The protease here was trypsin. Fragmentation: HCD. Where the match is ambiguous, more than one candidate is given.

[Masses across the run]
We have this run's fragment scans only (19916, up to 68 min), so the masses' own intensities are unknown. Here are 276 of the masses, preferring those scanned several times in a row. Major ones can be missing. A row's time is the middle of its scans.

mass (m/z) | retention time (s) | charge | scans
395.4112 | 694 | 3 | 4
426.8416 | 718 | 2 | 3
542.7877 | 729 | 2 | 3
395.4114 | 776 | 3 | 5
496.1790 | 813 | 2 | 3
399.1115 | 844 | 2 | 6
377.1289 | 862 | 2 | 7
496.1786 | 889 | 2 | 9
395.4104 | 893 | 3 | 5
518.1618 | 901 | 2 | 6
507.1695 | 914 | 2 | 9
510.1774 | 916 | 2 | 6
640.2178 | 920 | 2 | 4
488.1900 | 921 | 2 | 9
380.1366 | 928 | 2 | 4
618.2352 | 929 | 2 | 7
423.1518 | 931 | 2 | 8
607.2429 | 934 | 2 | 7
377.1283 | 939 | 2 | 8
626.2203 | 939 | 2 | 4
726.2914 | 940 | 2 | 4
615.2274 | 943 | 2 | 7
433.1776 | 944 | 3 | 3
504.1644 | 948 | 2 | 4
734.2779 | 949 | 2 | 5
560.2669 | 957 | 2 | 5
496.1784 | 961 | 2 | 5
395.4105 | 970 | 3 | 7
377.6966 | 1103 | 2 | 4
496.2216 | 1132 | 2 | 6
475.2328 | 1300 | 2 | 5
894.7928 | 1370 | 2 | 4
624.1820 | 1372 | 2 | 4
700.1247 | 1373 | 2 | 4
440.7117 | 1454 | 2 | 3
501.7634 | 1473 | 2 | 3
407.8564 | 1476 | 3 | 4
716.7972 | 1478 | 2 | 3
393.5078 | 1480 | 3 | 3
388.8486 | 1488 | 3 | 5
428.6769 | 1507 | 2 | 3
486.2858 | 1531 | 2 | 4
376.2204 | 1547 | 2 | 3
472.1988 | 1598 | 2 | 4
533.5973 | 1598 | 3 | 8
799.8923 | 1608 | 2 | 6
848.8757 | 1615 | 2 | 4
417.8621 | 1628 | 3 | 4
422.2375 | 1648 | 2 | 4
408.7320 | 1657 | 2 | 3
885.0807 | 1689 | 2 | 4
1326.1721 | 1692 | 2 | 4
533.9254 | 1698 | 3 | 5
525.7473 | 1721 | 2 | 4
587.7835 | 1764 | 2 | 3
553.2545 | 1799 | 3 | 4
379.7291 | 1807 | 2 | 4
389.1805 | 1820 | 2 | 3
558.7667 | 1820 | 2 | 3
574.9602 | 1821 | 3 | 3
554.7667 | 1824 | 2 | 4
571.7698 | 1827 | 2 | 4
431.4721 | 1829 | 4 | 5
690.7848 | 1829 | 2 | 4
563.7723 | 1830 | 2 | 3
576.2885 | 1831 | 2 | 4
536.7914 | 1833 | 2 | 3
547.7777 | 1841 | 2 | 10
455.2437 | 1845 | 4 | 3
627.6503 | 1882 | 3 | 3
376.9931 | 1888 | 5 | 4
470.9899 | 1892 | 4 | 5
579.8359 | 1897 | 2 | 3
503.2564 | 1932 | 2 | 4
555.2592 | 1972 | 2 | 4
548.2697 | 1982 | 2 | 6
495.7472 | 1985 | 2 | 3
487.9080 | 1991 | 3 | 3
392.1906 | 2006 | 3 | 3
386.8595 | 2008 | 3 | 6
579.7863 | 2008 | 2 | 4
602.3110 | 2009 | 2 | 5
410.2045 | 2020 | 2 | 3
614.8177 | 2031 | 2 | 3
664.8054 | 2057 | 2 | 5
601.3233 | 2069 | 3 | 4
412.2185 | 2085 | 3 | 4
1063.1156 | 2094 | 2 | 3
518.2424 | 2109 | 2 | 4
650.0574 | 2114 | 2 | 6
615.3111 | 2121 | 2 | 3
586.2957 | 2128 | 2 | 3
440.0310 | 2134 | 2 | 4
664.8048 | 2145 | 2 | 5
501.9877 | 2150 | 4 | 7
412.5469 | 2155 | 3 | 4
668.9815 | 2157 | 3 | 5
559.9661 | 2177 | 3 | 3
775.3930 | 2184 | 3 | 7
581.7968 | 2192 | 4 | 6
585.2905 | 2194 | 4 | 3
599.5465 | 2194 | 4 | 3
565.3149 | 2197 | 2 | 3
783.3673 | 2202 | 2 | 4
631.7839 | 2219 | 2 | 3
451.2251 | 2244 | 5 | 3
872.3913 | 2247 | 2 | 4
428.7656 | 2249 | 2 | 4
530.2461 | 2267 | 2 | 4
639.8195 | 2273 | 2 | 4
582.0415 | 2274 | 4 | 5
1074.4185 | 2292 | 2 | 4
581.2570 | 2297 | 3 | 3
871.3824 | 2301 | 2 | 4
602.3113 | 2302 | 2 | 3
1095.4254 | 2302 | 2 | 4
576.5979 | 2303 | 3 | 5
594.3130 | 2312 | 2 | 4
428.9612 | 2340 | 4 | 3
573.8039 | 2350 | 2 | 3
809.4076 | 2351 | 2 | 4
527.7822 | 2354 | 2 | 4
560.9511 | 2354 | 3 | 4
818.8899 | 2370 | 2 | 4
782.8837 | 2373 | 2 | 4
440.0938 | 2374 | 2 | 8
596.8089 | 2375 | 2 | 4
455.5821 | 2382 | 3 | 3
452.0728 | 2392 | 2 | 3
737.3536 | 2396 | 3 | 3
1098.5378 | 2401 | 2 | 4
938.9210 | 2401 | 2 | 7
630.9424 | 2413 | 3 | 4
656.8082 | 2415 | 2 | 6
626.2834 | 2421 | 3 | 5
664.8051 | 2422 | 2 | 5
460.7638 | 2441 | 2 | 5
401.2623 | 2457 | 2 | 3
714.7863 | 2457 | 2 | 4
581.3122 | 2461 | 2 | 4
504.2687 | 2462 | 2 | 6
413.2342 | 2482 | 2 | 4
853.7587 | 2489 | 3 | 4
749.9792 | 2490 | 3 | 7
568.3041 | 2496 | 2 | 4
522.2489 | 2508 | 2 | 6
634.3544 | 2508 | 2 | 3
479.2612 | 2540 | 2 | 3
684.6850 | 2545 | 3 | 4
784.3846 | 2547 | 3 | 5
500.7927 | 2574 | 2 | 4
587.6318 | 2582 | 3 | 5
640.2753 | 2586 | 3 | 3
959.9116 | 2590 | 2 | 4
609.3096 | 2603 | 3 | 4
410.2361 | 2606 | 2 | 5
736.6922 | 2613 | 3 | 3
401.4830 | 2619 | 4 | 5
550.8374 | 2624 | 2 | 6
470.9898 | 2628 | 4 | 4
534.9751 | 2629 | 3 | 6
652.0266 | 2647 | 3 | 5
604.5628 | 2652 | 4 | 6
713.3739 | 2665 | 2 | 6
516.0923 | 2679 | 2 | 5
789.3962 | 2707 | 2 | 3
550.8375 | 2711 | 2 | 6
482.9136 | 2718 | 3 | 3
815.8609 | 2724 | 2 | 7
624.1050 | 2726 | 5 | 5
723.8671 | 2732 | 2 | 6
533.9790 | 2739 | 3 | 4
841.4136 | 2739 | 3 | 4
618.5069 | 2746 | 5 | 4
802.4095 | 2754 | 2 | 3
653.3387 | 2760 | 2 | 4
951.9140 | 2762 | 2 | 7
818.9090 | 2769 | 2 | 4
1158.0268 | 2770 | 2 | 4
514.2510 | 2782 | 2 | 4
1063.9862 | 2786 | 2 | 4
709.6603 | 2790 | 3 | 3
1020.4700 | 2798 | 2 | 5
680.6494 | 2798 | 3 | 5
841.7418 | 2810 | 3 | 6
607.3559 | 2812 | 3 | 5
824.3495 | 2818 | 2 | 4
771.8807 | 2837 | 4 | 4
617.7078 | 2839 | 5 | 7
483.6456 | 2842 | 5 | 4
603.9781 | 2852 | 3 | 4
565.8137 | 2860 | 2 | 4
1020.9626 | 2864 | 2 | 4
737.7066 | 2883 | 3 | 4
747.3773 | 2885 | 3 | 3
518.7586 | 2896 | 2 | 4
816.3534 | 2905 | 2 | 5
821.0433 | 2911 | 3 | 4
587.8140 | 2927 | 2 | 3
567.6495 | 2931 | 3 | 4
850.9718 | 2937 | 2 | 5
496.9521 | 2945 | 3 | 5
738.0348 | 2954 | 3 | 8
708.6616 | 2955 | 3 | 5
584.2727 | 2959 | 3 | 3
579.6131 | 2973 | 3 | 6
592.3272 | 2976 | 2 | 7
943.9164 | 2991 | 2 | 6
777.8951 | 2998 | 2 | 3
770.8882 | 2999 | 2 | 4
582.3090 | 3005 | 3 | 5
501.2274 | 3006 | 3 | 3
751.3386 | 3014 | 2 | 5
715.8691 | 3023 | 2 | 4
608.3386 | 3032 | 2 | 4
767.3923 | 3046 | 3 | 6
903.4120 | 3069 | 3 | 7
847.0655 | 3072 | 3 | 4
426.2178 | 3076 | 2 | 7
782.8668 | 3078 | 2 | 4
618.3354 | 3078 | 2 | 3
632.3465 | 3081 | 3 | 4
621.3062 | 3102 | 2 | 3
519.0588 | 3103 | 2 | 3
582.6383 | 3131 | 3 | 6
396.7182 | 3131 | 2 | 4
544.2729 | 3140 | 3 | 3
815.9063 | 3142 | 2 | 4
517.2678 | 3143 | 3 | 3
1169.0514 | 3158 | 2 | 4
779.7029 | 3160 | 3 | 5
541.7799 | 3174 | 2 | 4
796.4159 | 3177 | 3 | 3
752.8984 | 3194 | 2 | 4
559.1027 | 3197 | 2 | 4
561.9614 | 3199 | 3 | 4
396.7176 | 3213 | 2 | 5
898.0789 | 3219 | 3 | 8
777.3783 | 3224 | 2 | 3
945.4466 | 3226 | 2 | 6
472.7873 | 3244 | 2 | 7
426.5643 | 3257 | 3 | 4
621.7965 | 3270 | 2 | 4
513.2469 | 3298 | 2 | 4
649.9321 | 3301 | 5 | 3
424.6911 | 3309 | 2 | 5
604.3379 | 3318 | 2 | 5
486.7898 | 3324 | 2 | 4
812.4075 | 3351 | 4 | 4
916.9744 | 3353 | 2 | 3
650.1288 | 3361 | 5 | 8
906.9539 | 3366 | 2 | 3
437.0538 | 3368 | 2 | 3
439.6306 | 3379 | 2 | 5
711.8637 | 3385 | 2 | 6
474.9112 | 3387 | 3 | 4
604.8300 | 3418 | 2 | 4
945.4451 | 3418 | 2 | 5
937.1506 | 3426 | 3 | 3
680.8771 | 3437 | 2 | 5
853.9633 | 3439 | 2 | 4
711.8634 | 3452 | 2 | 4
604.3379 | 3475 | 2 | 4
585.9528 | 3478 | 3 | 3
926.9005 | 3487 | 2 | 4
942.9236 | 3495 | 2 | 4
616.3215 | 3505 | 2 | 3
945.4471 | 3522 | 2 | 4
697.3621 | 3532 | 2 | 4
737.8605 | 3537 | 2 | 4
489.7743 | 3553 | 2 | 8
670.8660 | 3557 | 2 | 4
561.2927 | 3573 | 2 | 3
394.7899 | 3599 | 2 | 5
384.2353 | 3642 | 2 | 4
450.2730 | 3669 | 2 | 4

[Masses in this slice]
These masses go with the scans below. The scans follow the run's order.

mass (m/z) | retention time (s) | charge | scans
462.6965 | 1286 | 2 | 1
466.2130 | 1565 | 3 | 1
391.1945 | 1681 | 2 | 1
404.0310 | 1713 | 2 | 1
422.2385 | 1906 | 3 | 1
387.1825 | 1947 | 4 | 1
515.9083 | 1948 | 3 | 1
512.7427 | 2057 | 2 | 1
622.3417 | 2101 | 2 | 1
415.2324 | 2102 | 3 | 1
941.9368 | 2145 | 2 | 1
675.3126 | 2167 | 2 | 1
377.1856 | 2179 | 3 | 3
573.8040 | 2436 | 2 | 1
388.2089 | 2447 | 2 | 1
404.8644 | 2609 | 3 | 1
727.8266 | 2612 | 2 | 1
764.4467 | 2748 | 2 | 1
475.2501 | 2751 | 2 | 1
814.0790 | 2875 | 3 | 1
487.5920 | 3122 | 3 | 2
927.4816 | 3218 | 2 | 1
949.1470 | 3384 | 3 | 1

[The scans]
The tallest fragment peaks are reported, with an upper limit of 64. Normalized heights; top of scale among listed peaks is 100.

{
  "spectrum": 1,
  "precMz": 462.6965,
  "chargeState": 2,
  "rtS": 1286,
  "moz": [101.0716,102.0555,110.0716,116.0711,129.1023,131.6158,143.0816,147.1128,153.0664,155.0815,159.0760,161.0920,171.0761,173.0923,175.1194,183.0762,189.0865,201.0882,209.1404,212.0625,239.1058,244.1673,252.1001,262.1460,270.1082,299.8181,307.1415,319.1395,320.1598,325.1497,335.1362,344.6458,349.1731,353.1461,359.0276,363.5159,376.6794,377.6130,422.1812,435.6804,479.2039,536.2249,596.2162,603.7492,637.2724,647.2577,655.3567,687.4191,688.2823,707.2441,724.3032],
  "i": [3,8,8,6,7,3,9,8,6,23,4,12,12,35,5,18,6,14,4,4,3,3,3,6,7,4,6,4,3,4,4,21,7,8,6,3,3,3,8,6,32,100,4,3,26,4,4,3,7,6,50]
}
Interpreted peaks: y5 536.2249; y7 724.3032; a2 173.0923; y4 479.2039; y6 637.2724; b2-H2O 183.0762; b2 201.0882; int ST-CO 161.0920; int ST-H2O 171.0761; a1 102.0555; y3 422.1812; b3-H2O 270.1082; int ST 189.0865; y1 175.1194; int AS 159.0760; y6(2+) 319.1395
Possible sequences:
* EASTGGC[Carbamidomethyl]SR | confident, 99%

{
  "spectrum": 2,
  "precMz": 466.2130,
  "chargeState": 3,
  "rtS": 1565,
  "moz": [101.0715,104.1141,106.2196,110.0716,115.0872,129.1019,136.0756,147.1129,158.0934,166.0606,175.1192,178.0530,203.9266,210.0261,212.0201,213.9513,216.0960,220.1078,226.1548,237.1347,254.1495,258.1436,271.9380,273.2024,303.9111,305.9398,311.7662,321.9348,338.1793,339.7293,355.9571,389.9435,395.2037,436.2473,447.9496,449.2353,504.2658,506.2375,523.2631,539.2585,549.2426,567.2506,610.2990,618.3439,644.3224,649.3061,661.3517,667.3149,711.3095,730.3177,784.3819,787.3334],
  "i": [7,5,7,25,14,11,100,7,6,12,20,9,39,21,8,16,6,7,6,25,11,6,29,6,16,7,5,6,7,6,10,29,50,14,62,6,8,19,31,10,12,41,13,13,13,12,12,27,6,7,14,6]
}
Interpreted peaks: imm(Y) 136.0756; y3 395.2037; b6 567.2506; y4 523.2631; y6 667.3149; b2 237.1347; imm(H) 110.0716; y1 175.1192; y4-NH3 506.2375; y5 610.2990; b6-H2O 549.2426; y6-H2O 649.3061; a6 539.2585; b7 730.3177; y2 338.1793; imm(Q) 101.0715; b8 787.3334; int SQ 216.0960; y1-NH3 158.0934
Possible sequences:
* VHSEGGYGSQGYR | confident, 99%

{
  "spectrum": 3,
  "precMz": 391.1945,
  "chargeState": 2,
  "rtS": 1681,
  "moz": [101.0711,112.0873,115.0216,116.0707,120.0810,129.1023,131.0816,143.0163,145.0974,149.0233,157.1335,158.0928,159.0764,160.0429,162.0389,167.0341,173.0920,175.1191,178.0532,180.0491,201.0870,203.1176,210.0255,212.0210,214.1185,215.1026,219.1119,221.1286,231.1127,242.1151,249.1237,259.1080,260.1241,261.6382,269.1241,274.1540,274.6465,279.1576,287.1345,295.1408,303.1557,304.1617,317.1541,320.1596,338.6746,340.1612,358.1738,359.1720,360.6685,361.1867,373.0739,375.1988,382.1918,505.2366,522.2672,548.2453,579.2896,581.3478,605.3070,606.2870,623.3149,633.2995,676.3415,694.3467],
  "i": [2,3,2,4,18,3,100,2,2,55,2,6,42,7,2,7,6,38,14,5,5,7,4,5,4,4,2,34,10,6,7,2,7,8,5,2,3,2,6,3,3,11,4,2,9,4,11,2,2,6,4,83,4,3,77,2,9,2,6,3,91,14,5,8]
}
Interpreted peaks: a2 131.0816; y5 623.3149; y3 375.1988; y4 522.2672; b2 159.0764; y1 175.1191; int TF-CO 221.1286; imm(F) 120.0810; y3-NH3 358.1738; y2 304.1617; int TF-H2O 231.1127; y6-H2O(2+) 338.6746; y4(2+) 261.6382; y6 694.3467; int TF 249.1237; b3 260.1241; y2-NH3 287.1345; b3-H2O 242.1151; y5-H2O 605.3070; y1-NH3 158.0928; int AT 173.0920; int AE 201.0870; y6-H2O 676.3415; p-H2O(2+) 382.1918; y5-H2O(2+) 303.1557; imm(R-NH3) 112.0873; y5-NH3 606.2870; y4-NH3 505.2366; int ATF 320.1596; int FA 219.1119; int AT-CO 145.0974
Possible sequences:
* SATFAER | confident, 99%

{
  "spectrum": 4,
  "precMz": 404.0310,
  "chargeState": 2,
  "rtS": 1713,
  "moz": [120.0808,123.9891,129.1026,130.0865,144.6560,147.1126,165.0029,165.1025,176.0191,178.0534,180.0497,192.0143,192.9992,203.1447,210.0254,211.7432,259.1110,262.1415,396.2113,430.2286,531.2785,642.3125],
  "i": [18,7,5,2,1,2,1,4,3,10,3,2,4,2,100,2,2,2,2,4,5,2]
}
Interpreted peaks: no ion series assigned
Possible sequences: no confident match

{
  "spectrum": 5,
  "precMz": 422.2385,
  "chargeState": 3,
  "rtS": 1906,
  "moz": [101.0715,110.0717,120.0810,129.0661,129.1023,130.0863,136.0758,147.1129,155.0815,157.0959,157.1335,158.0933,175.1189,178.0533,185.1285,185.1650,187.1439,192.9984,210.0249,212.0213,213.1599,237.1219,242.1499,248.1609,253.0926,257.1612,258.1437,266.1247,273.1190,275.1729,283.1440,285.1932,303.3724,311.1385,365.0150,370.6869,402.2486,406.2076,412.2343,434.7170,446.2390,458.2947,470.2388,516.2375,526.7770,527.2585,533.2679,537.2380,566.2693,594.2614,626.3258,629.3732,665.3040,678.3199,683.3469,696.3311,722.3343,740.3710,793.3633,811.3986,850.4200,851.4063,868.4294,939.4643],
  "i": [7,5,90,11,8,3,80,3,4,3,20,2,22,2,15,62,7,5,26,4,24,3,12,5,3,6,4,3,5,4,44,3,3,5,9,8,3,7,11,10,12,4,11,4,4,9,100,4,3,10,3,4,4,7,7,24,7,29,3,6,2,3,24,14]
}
Interpreted peaks: a2 185.1650; y7 740.3710; b2 213.1599; y9 868.4294; y10 939.4643; int LAG 242.1499; y10(2+) 470.2388; y3 412.2343; y9(2+) 434.7170; y4 527.2585; y7(2+) 370.6869; y1-H2O 129.1023; imm(Q) 101.0715; y6 683.3469; y8(2+) 406.2076; y8 811.3986; y2-H2O 257.1612; imm(H) 110.0717; y2-NH3 258.1437; y2 275.1729; y11(2+) 526.7770; y1 147.1129; y9-NH3 851.4063; y1-NH3 130.0863; y5 626.3258; y9-H2O 850.4200
Possible sequences:
* IVLAGAGGVDHQK | confident, 99%

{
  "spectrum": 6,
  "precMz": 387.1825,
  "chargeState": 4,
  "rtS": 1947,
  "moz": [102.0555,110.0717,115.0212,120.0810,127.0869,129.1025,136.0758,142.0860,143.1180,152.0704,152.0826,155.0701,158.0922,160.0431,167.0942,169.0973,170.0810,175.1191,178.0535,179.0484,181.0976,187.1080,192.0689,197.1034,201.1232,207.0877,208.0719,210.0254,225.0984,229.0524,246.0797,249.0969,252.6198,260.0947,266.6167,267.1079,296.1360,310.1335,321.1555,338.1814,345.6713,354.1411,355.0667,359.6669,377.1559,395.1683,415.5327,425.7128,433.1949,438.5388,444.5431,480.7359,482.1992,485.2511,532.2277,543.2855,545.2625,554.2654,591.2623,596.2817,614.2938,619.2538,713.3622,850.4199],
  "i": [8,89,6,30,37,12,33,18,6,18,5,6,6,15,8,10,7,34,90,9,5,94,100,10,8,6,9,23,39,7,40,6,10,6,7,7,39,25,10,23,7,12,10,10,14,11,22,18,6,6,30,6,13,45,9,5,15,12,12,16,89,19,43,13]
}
Interpreted peaks: a2 187.1080; y4 614.2938; imm(H) 110.0717; y3 485.2511; y5 713.3622; int SH 225.0984; y1 175.1191; imm(Y) 136.0758; imm(F) 120.0810; y10(3+) 444.5431; y2 338.1814; y9(3+) 415.5327; y6(2+) 425.7128; y4-H2O 596.2817; y8-H2O(2+) 545.2625; int HEQ-H2O 377.1559; y6 850.4199; int SHEQ 482.1992; y8(2+) 554.2654; int SHE 354.1411; int HEQ 395.1683; y2-NH3 321.1555; int SH-CO 197.1034; int HEQH 532.2277; imm(E) 102.0555; int HE 267.1079; int HE-H2O 249.0969; y7-H2O(2+) 480.7359; y1-NH3 158.0922; int SH-H2O 207.0877
Possible sequences:
* DVSHEQHVEFYR | confident, 99%

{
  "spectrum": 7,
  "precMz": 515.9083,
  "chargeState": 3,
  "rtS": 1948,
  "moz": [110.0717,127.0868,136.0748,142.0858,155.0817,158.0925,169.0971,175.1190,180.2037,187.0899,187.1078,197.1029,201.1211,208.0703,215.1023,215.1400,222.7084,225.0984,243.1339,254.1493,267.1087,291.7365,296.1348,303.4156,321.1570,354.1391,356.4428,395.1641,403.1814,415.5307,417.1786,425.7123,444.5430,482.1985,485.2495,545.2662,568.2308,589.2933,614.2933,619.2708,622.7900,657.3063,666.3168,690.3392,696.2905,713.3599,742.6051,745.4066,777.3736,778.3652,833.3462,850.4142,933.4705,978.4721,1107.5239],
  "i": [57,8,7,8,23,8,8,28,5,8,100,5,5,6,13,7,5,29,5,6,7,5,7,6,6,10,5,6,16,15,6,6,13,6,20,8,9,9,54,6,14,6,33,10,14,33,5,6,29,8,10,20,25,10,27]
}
The same neutral mass as scan 6, in a different charge state and at about the same time. Recurring here: scan 6's y1, y3, y4, y5, y6, y6(2+), y9(3+) and y10(3+).
Interpreted peaks: a2 187.1078; imm(H) 110.0717; y4 614.2933; y10(2+) 666.3168; y5 713.3599; int SH 225.0984; y1 175.1190; y8 1107.5239; y6 850.4142; y3 485.2495; y9(3+) 415.5307; b6 696.2905; y9(2+) 622.7900; b2 215.1023; y10(3+) 444.5430; int SHE 354.1391; b7 833.3462; y7 978.4721; b5 568.2308; y8-H2O(2+) 545.2662; y1-NH3 158.0925; int HE 267.1087; imm(Y) 136.0748; b7(2+) 417.1786; y6(2+) 425.7123; y10-H2O(2+) 657.3063; int HEQ 395.1641; y2-NH3 321.1570; int SHEQ 482.1985; int SH-CO 197.1029
Possible sequences:
* DVSHEQHVEFYR | confident, 99%

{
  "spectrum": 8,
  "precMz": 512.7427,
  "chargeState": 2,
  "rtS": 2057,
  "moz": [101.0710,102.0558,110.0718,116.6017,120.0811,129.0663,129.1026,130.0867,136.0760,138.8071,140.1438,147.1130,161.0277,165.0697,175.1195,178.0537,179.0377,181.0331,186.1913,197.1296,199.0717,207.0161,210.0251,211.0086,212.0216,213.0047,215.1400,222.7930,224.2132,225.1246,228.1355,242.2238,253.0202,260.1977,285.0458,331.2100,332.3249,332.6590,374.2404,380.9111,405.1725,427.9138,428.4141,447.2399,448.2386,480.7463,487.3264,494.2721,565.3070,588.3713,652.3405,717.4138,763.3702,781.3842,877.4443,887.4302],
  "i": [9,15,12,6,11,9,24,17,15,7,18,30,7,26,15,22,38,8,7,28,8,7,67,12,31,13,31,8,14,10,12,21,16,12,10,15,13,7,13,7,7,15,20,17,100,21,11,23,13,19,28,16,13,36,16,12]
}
Interpreted peaks: y1 147.1130; y1-H2O 129.1026; p-CH4SO(2+) 480.7463; y5 588.3713; y1-NH3 130.0867; y6 717.4138; y7 877.4443; imm(E) 102.0558; y3 374.2404; y2 260.1977; y4 487.3264
Possible sequences:
* M[Oxidation]C[Carbamidomethyl]ETLNLK | fairly confident, 90%

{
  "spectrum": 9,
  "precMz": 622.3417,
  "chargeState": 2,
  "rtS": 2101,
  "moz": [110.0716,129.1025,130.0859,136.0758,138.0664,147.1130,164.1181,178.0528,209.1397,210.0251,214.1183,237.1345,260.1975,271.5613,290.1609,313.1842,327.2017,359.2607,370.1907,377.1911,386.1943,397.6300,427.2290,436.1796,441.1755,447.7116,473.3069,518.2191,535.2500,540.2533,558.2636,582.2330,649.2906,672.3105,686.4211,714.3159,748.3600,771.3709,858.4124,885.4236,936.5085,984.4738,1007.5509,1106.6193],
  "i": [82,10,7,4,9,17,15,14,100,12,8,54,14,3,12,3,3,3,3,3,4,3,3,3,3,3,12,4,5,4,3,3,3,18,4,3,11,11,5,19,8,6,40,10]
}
Interpreted peaks: a2 209.1397; imm(H) 110.0716; b2 237.1345; y9 1007.5509; b8 885.4236; b6 672.3105; y1 147.1130; y2 260.1975; y4 473.3069; b3-H2O 290.1609; b7 771.3709; y10 1106.6193; y1-H2O 129.1025; int NV 214.1183; y8 936.5085; y1-NH3 130.0859; b9 984.4738; y6 686.4211; imm(Y) 136.0758; b7(2+) 386.1943; b5-H2O 540.2533; y3 359.2607; int ASYN 436.1796; b5 558.2636; int VNV 313.1842; int NVNV 427.2290; b4-H2O 377.1911; int NVL 327.2017
Possible sequences:
* HVASYNVNVLK | confident, 99%

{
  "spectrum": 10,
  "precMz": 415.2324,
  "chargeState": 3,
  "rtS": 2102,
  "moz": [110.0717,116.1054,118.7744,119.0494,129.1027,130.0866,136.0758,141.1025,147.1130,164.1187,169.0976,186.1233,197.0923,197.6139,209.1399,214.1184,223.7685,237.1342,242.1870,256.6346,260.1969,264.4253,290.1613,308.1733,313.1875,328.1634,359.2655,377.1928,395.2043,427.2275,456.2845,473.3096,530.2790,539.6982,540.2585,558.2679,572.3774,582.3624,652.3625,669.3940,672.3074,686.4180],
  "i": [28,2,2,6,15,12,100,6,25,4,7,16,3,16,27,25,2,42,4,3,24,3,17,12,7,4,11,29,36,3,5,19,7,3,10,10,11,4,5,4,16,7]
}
Same neutral mass as scan 9, in a different charge state and at about the same time. Recurring here: that scan's b2, b5, b6, y1, y2, y3, y4 and y6.
Interpreted peaks: imm(Y) 136.0758; b2 237.1342; b4 395.2043; b4-H2O 377.1928; imm(H) 110.0717; a2 209.1399; y1 147.1130; int NV 214.1184; y2 260.1969; y4 473.3096; b3-H2O 290.1613; b6 672.3074; int NV-CO 186.1233; y1-H2O 129.1027; b3 308.1733; y1-NH3 130.0866; y5 572.3774; y3 359.2655; b5 558.2679; b5-H2O 540.2585; int VNV 313.1875; y6 686.4180; y4-NH3 456.2845; y6-NH3 669.3940; y2-H2O 242.1870; int NVN 328.1634; int NVNV 427.2275
Possible sequences:
* HVASYNVNVLK | confident, 99%

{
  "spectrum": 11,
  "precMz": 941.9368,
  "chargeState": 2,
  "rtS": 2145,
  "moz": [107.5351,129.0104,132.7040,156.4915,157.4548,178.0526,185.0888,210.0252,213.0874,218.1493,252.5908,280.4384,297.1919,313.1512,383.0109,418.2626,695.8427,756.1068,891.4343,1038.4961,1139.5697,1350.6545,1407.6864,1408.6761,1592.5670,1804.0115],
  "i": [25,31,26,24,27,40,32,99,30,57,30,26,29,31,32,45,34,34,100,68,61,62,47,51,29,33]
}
Interpreted peaks: y8 891.4343; y9 1038.4961; y12 1350.6545; y10 1139.5697; y2 218.1493; y13 1407.6864; y4 418.2626; int PNT 313.1512; b2-H2O 213.0874
Possible sequences:
* ETTGSGPNTFTENETVAK | fairly confident, 90%

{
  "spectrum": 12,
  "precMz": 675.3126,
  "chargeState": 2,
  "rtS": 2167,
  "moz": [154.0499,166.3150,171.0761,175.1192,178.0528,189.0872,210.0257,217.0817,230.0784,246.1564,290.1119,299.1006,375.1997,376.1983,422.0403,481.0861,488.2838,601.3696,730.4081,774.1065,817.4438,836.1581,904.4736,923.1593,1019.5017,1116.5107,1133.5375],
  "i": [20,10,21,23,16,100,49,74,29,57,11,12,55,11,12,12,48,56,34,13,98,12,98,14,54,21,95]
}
Interpreted peaks: a2 189.0872; y7 817.4438; y8 904.4736; y10 1133.5375; b2 217.0817; y2 246.1564; y5 601.3696; y3 375.1997; y9 1019.5017; y4 488.2838; y6 730.4081; int ND 230.0784; y1 175.1192; y10-NH3 1116.5107
Possible sequences:
* SENDSSELIEAR | confident, 99%

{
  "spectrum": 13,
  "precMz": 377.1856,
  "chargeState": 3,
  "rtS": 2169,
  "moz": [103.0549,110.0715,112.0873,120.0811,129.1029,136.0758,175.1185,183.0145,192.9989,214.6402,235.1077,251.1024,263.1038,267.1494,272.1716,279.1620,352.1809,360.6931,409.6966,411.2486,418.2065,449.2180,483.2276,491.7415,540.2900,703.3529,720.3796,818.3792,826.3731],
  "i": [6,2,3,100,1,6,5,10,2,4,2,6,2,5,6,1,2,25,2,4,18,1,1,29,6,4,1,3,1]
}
Interpreted peaks: imm(F) 120.0811; y7(2+) 491.7415; y5(2+) 360.6931; y6(2+) 418.2065; imm(Y) 136.0758; y4-NH3 540.2900; y2 272.1716; a2 267.1494; y1 175.1185; y3(2+) 214.6402; y5-NH3 703.3529; y3-NH3 411.2486; y6-NH3 818.3792; imm(R-NH3) 112.0873; int FD-CO 235.1077; y6-NH3(2+) 409.6966; int FD 263.1038; y5-NH3(2+) 352.1809; y7-NH3(2+) 483.2276; int YER 449.2180; y5 720.3796; y4(2+) 279.1620
Possible sequences:
* FFDYERPR | confident, 99%

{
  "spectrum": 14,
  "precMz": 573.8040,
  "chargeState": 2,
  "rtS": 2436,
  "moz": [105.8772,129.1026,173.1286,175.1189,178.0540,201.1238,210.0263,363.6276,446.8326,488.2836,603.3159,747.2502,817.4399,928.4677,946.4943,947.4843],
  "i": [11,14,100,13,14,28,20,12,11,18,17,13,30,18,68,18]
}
Interpreted peaks: a2 173.1286; y8 946.4943; y7 817.4399; b2 201.1238; y8-H2O 928.4677; y4 488.2836; y5 603.3159; y1 175.1189
Possible sequences:
* TVETLDIAER | confident, 99%

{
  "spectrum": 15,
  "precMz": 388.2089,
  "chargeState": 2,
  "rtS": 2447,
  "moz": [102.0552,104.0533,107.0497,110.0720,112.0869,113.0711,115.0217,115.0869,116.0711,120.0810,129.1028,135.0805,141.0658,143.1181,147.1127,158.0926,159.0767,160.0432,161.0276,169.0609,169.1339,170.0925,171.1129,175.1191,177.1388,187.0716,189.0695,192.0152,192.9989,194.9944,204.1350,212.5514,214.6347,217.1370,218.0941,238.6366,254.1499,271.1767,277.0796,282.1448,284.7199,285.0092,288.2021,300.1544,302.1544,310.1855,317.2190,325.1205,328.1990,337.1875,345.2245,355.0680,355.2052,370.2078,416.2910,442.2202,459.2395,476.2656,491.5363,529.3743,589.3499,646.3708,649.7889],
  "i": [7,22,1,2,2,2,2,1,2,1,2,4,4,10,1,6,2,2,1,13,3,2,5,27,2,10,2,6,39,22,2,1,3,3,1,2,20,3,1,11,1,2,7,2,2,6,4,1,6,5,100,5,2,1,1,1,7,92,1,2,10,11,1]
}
Interpreted peaks: y3 345.2245; y4 476.2656; y1 175.1191; imm(M) 104.0533; b2-H2O 169.0609; b3-H2O 282.1448; y6 646.3708; int GI-CO 143.1181; y5 589.3499; b2 187.0716; y4-NH3 459.2395; a1 102.0552; y2 288.2021; y1-NH3 158.0926; y3-NH3 328.1990; int GI 171.1129; y2-NH3 271.1767; b3 300.1544; a2 159.0767; y4(2+) 238.6366; int MG 189.0695; imm(R-NH3) 112.0869; int GIM 302.1544
Possible sequences:
* EGIMGLR | confident, 99%

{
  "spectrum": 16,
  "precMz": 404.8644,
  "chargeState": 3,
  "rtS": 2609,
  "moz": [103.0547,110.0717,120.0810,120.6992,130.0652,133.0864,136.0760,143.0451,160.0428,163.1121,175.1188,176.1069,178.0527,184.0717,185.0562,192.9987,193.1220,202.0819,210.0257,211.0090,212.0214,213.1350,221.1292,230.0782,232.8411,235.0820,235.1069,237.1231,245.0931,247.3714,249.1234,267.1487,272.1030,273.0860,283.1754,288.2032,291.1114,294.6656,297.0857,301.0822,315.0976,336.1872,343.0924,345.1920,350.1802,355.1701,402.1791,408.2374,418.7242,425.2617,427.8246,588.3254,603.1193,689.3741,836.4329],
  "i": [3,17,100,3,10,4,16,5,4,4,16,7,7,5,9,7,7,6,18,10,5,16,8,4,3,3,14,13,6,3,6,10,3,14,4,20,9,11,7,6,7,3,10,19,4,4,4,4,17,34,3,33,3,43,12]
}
Interpreted peaks: imm(F) 120.0810; y5 689.3741; y3 425.2617; y4 588.3254; y2 288.2032; y5(2+) 345.1920; y6(2+) 418.7242; imm(H) 110.0717; y1 175.1188; y3(2+) 213.1350; imm(Y) 136.0760; y4(2+) 294.6656; int FT-CO 221.1292; int FT 249.1234; a2 202.0819; int TYH 402.1791; b2 230.0782; y3-NH3 408.2374; y5-H2O(2+) 336.1872
Possible sequences:
* NDFFTYHIR | confident, 99%

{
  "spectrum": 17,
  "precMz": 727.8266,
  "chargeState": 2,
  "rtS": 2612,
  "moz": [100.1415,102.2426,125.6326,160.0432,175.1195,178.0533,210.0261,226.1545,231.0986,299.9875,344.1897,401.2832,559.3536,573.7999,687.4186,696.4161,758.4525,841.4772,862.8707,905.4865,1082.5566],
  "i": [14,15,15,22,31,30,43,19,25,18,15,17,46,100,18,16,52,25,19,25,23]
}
Interpreted peaks: no ion series assigned
Possible sequences: no confident match

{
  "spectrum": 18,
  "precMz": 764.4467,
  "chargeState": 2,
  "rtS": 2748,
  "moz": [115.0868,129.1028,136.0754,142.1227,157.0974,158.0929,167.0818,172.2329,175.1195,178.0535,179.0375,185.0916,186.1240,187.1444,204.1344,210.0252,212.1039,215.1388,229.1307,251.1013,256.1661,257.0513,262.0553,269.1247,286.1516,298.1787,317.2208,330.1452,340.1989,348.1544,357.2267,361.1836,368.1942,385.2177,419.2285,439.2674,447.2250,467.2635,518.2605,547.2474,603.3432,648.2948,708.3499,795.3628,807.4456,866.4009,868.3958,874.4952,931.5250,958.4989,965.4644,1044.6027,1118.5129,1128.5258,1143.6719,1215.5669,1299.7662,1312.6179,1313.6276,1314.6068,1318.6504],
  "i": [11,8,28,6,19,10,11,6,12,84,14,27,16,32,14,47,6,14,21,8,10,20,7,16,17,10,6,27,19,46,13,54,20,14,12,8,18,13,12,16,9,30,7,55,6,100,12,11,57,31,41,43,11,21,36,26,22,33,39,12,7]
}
Interpreted peaks: y10 931.5250; y11 1044.6027; y12 1143.6719; y14 1299.7662; b2 229.1307; b4-NH3 368.1942; b3 286.1516; y2-H2O 186.1240; b3-NH3 269.1247; b4 385.2177; y2 204.1344; b5-NH3 467.2635; a4 357.2267; y9 874.4952; int GVV 256.1661; y6 603.3432; y1-H2O 129.1028; b2-NH3 212.1039; y3 317.2208
Possible sequences:
* AR[Deamidated]GVVIGTGLNTAIGK | fairly confident, 90%

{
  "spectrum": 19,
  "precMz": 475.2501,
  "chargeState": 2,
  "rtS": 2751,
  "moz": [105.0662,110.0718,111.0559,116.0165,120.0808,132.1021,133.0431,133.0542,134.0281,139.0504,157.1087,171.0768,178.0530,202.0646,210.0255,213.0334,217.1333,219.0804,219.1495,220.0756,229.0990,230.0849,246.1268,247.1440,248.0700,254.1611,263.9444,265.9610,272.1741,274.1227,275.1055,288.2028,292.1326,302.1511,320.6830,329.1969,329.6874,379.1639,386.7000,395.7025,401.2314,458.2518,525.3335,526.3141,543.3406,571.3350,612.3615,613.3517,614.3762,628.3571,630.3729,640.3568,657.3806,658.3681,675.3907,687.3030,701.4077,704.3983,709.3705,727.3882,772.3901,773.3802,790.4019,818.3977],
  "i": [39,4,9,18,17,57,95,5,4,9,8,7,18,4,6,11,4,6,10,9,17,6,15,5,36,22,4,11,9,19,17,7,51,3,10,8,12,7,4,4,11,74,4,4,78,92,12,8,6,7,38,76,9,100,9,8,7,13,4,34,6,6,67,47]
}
Interpreted peaks: b6 658.3681; imm(C(cam)) 133.0431; b5 571.3350; a5 543.3406; b6-H2O 640.3568; b4 458.2518; a7 790.4019; y1 132.1021; y2 292.1326; b7 818.3977; a6 630.3729; int SC[Carbamidomethyl] 248.0700; b2 254.1611; y2-H2O 274.1227; imm(F) 120.0808; b6(2+) 329.6874; b3 401.2314; b6-H2O(2+) 320.6830; int SC[Carbamidomethyl]-CO 220.0756; y3 379.1639; int PFG 302.1511
Possible sequences:
* RPFGISC[Carbamidomethyl]L | confident, 99%

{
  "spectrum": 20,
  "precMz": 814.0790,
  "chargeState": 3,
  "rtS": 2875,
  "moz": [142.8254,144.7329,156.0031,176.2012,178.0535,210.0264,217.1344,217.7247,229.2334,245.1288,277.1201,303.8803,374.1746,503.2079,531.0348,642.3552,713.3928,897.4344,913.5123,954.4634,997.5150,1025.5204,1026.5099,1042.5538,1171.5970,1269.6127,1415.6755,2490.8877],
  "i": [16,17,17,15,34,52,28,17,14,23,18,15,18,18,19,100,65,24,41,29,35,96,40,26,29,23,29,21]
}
Interpreted peaks: y5 642.3552; b10 1025.5204; y6 713.3928; y8 913.5123; a10 997.5150; y10 1171.5970; b9 954.4634; int PF-CO 217.1344; y9 1042.5538; int PF 245.1288; b12 1269.6127; int FE 277.1201
Possible sequences:
* RQQQLAGN[Deamidated]GAPFEESLAPLQER | leaning, 75%
* anything else | doubtful, 25%

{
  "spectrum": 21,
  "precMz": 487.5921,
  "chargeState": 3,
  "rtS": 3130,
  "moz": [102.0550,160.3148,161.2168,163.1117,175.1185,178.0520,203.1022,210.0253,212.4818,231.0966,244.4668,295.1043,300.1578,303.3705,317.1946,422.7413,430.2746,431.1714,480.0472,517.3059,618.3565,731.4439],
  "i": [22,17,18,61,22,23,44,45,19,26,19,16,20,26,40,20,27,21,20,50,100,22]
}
Interpreted peaks: y6 618.3565; y5 517.3059; a2 203.1022; y3 317.1946; y4 430.2746; b2 231.0966; y1 175.1185; imm(E) 102.0550; y7 731.4439; b4 431.1714
Possible sequences:
* TEEAVEALTSLAAR | confident, 99%

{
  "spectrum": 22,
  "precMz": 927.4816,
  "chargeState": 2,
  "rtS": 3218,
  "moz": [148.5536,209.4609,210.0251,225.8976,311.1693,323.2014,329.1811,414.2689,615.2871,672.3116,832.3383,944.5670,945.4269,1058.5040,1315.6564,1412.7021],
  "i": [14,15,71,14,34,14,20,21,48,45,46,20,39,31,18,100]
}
Interpreted peaks: y14 1412.7021; y6 615.2871; y8 832.3383; y7 672.3116; y9 945.4269; y10 1058.5040; int GLSA 329.1811; y13 1315.6564
Possible sequences:
* LGLSAPSGILLC[Carbamidomethyl]GPPGC[Carbamidomethyl]GK | fairly confident, 90%

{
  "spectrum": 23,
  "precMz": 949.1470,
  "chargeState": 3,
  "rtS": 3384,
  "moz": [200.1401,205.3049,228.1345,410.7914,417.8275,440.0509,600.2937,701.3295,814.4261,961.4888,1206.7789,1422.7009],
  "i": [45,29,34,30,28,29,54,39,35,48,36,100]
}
Interpreted peaks: b12 1422.7009; y16(2+) 961.4888; y2-H2O 200.1401
Possible sequences:
* IAEYDALFIRETTNVADHTYRFAK as its M+1 isotope | tentative, 45%
* anything else | tentative, 55%

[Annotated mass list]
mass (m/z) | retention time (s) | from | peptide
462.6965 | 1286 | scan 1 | EASTGGC[Carbamidomethyl]SR
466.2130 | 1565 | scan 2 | VHSEGGYGSQGYR
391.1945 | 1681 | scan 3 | SATFAER
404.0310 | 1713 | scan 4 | unknown
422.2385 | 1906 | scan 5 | IVLAGAGGVDHQK
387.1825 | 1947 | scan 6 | DVSHEQHVEFYR
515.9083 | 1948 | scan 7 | DVSHEQHVEFYR
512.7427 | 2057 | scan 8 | M[Oxidation]C[Carbamidomethyl]ETLNLK
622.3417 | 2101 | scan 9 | HVASYNVNVLK
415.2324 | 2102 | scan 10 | HVASYNVNVLK
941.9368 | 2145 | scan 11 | ETTGSGPNTFTENETVAK
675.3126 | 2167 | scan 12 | SENDSSELIEAR
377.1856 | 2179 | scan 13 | FFDYERPR
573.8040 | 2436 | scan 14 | TVETLDIAER
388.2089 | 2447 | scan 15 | EGIMGLR
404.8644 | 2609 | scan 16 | NDFFTYHIR
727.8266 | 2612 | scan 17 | unknown
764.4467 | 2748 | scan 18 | AR[Deamidated]GVVIGTGLNTAIGK
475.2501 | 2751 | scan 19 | RPFGISC[Carbamidomethyl]L
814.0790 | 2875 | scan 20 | RQQQLAGN[Deamidated]GAPFEESLAPLQER (uncertain)
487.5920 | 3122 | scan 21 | TEEAVEALTSLAAR
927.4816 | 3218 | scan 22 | LGLSAPSGILLC[Carbamidomethyl]GPPGC[Carbamidomethyl]GK
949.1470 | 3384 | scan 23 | IAEYDALFIRETTNVADHTYRFAK as its M+1 isotope (only a guess)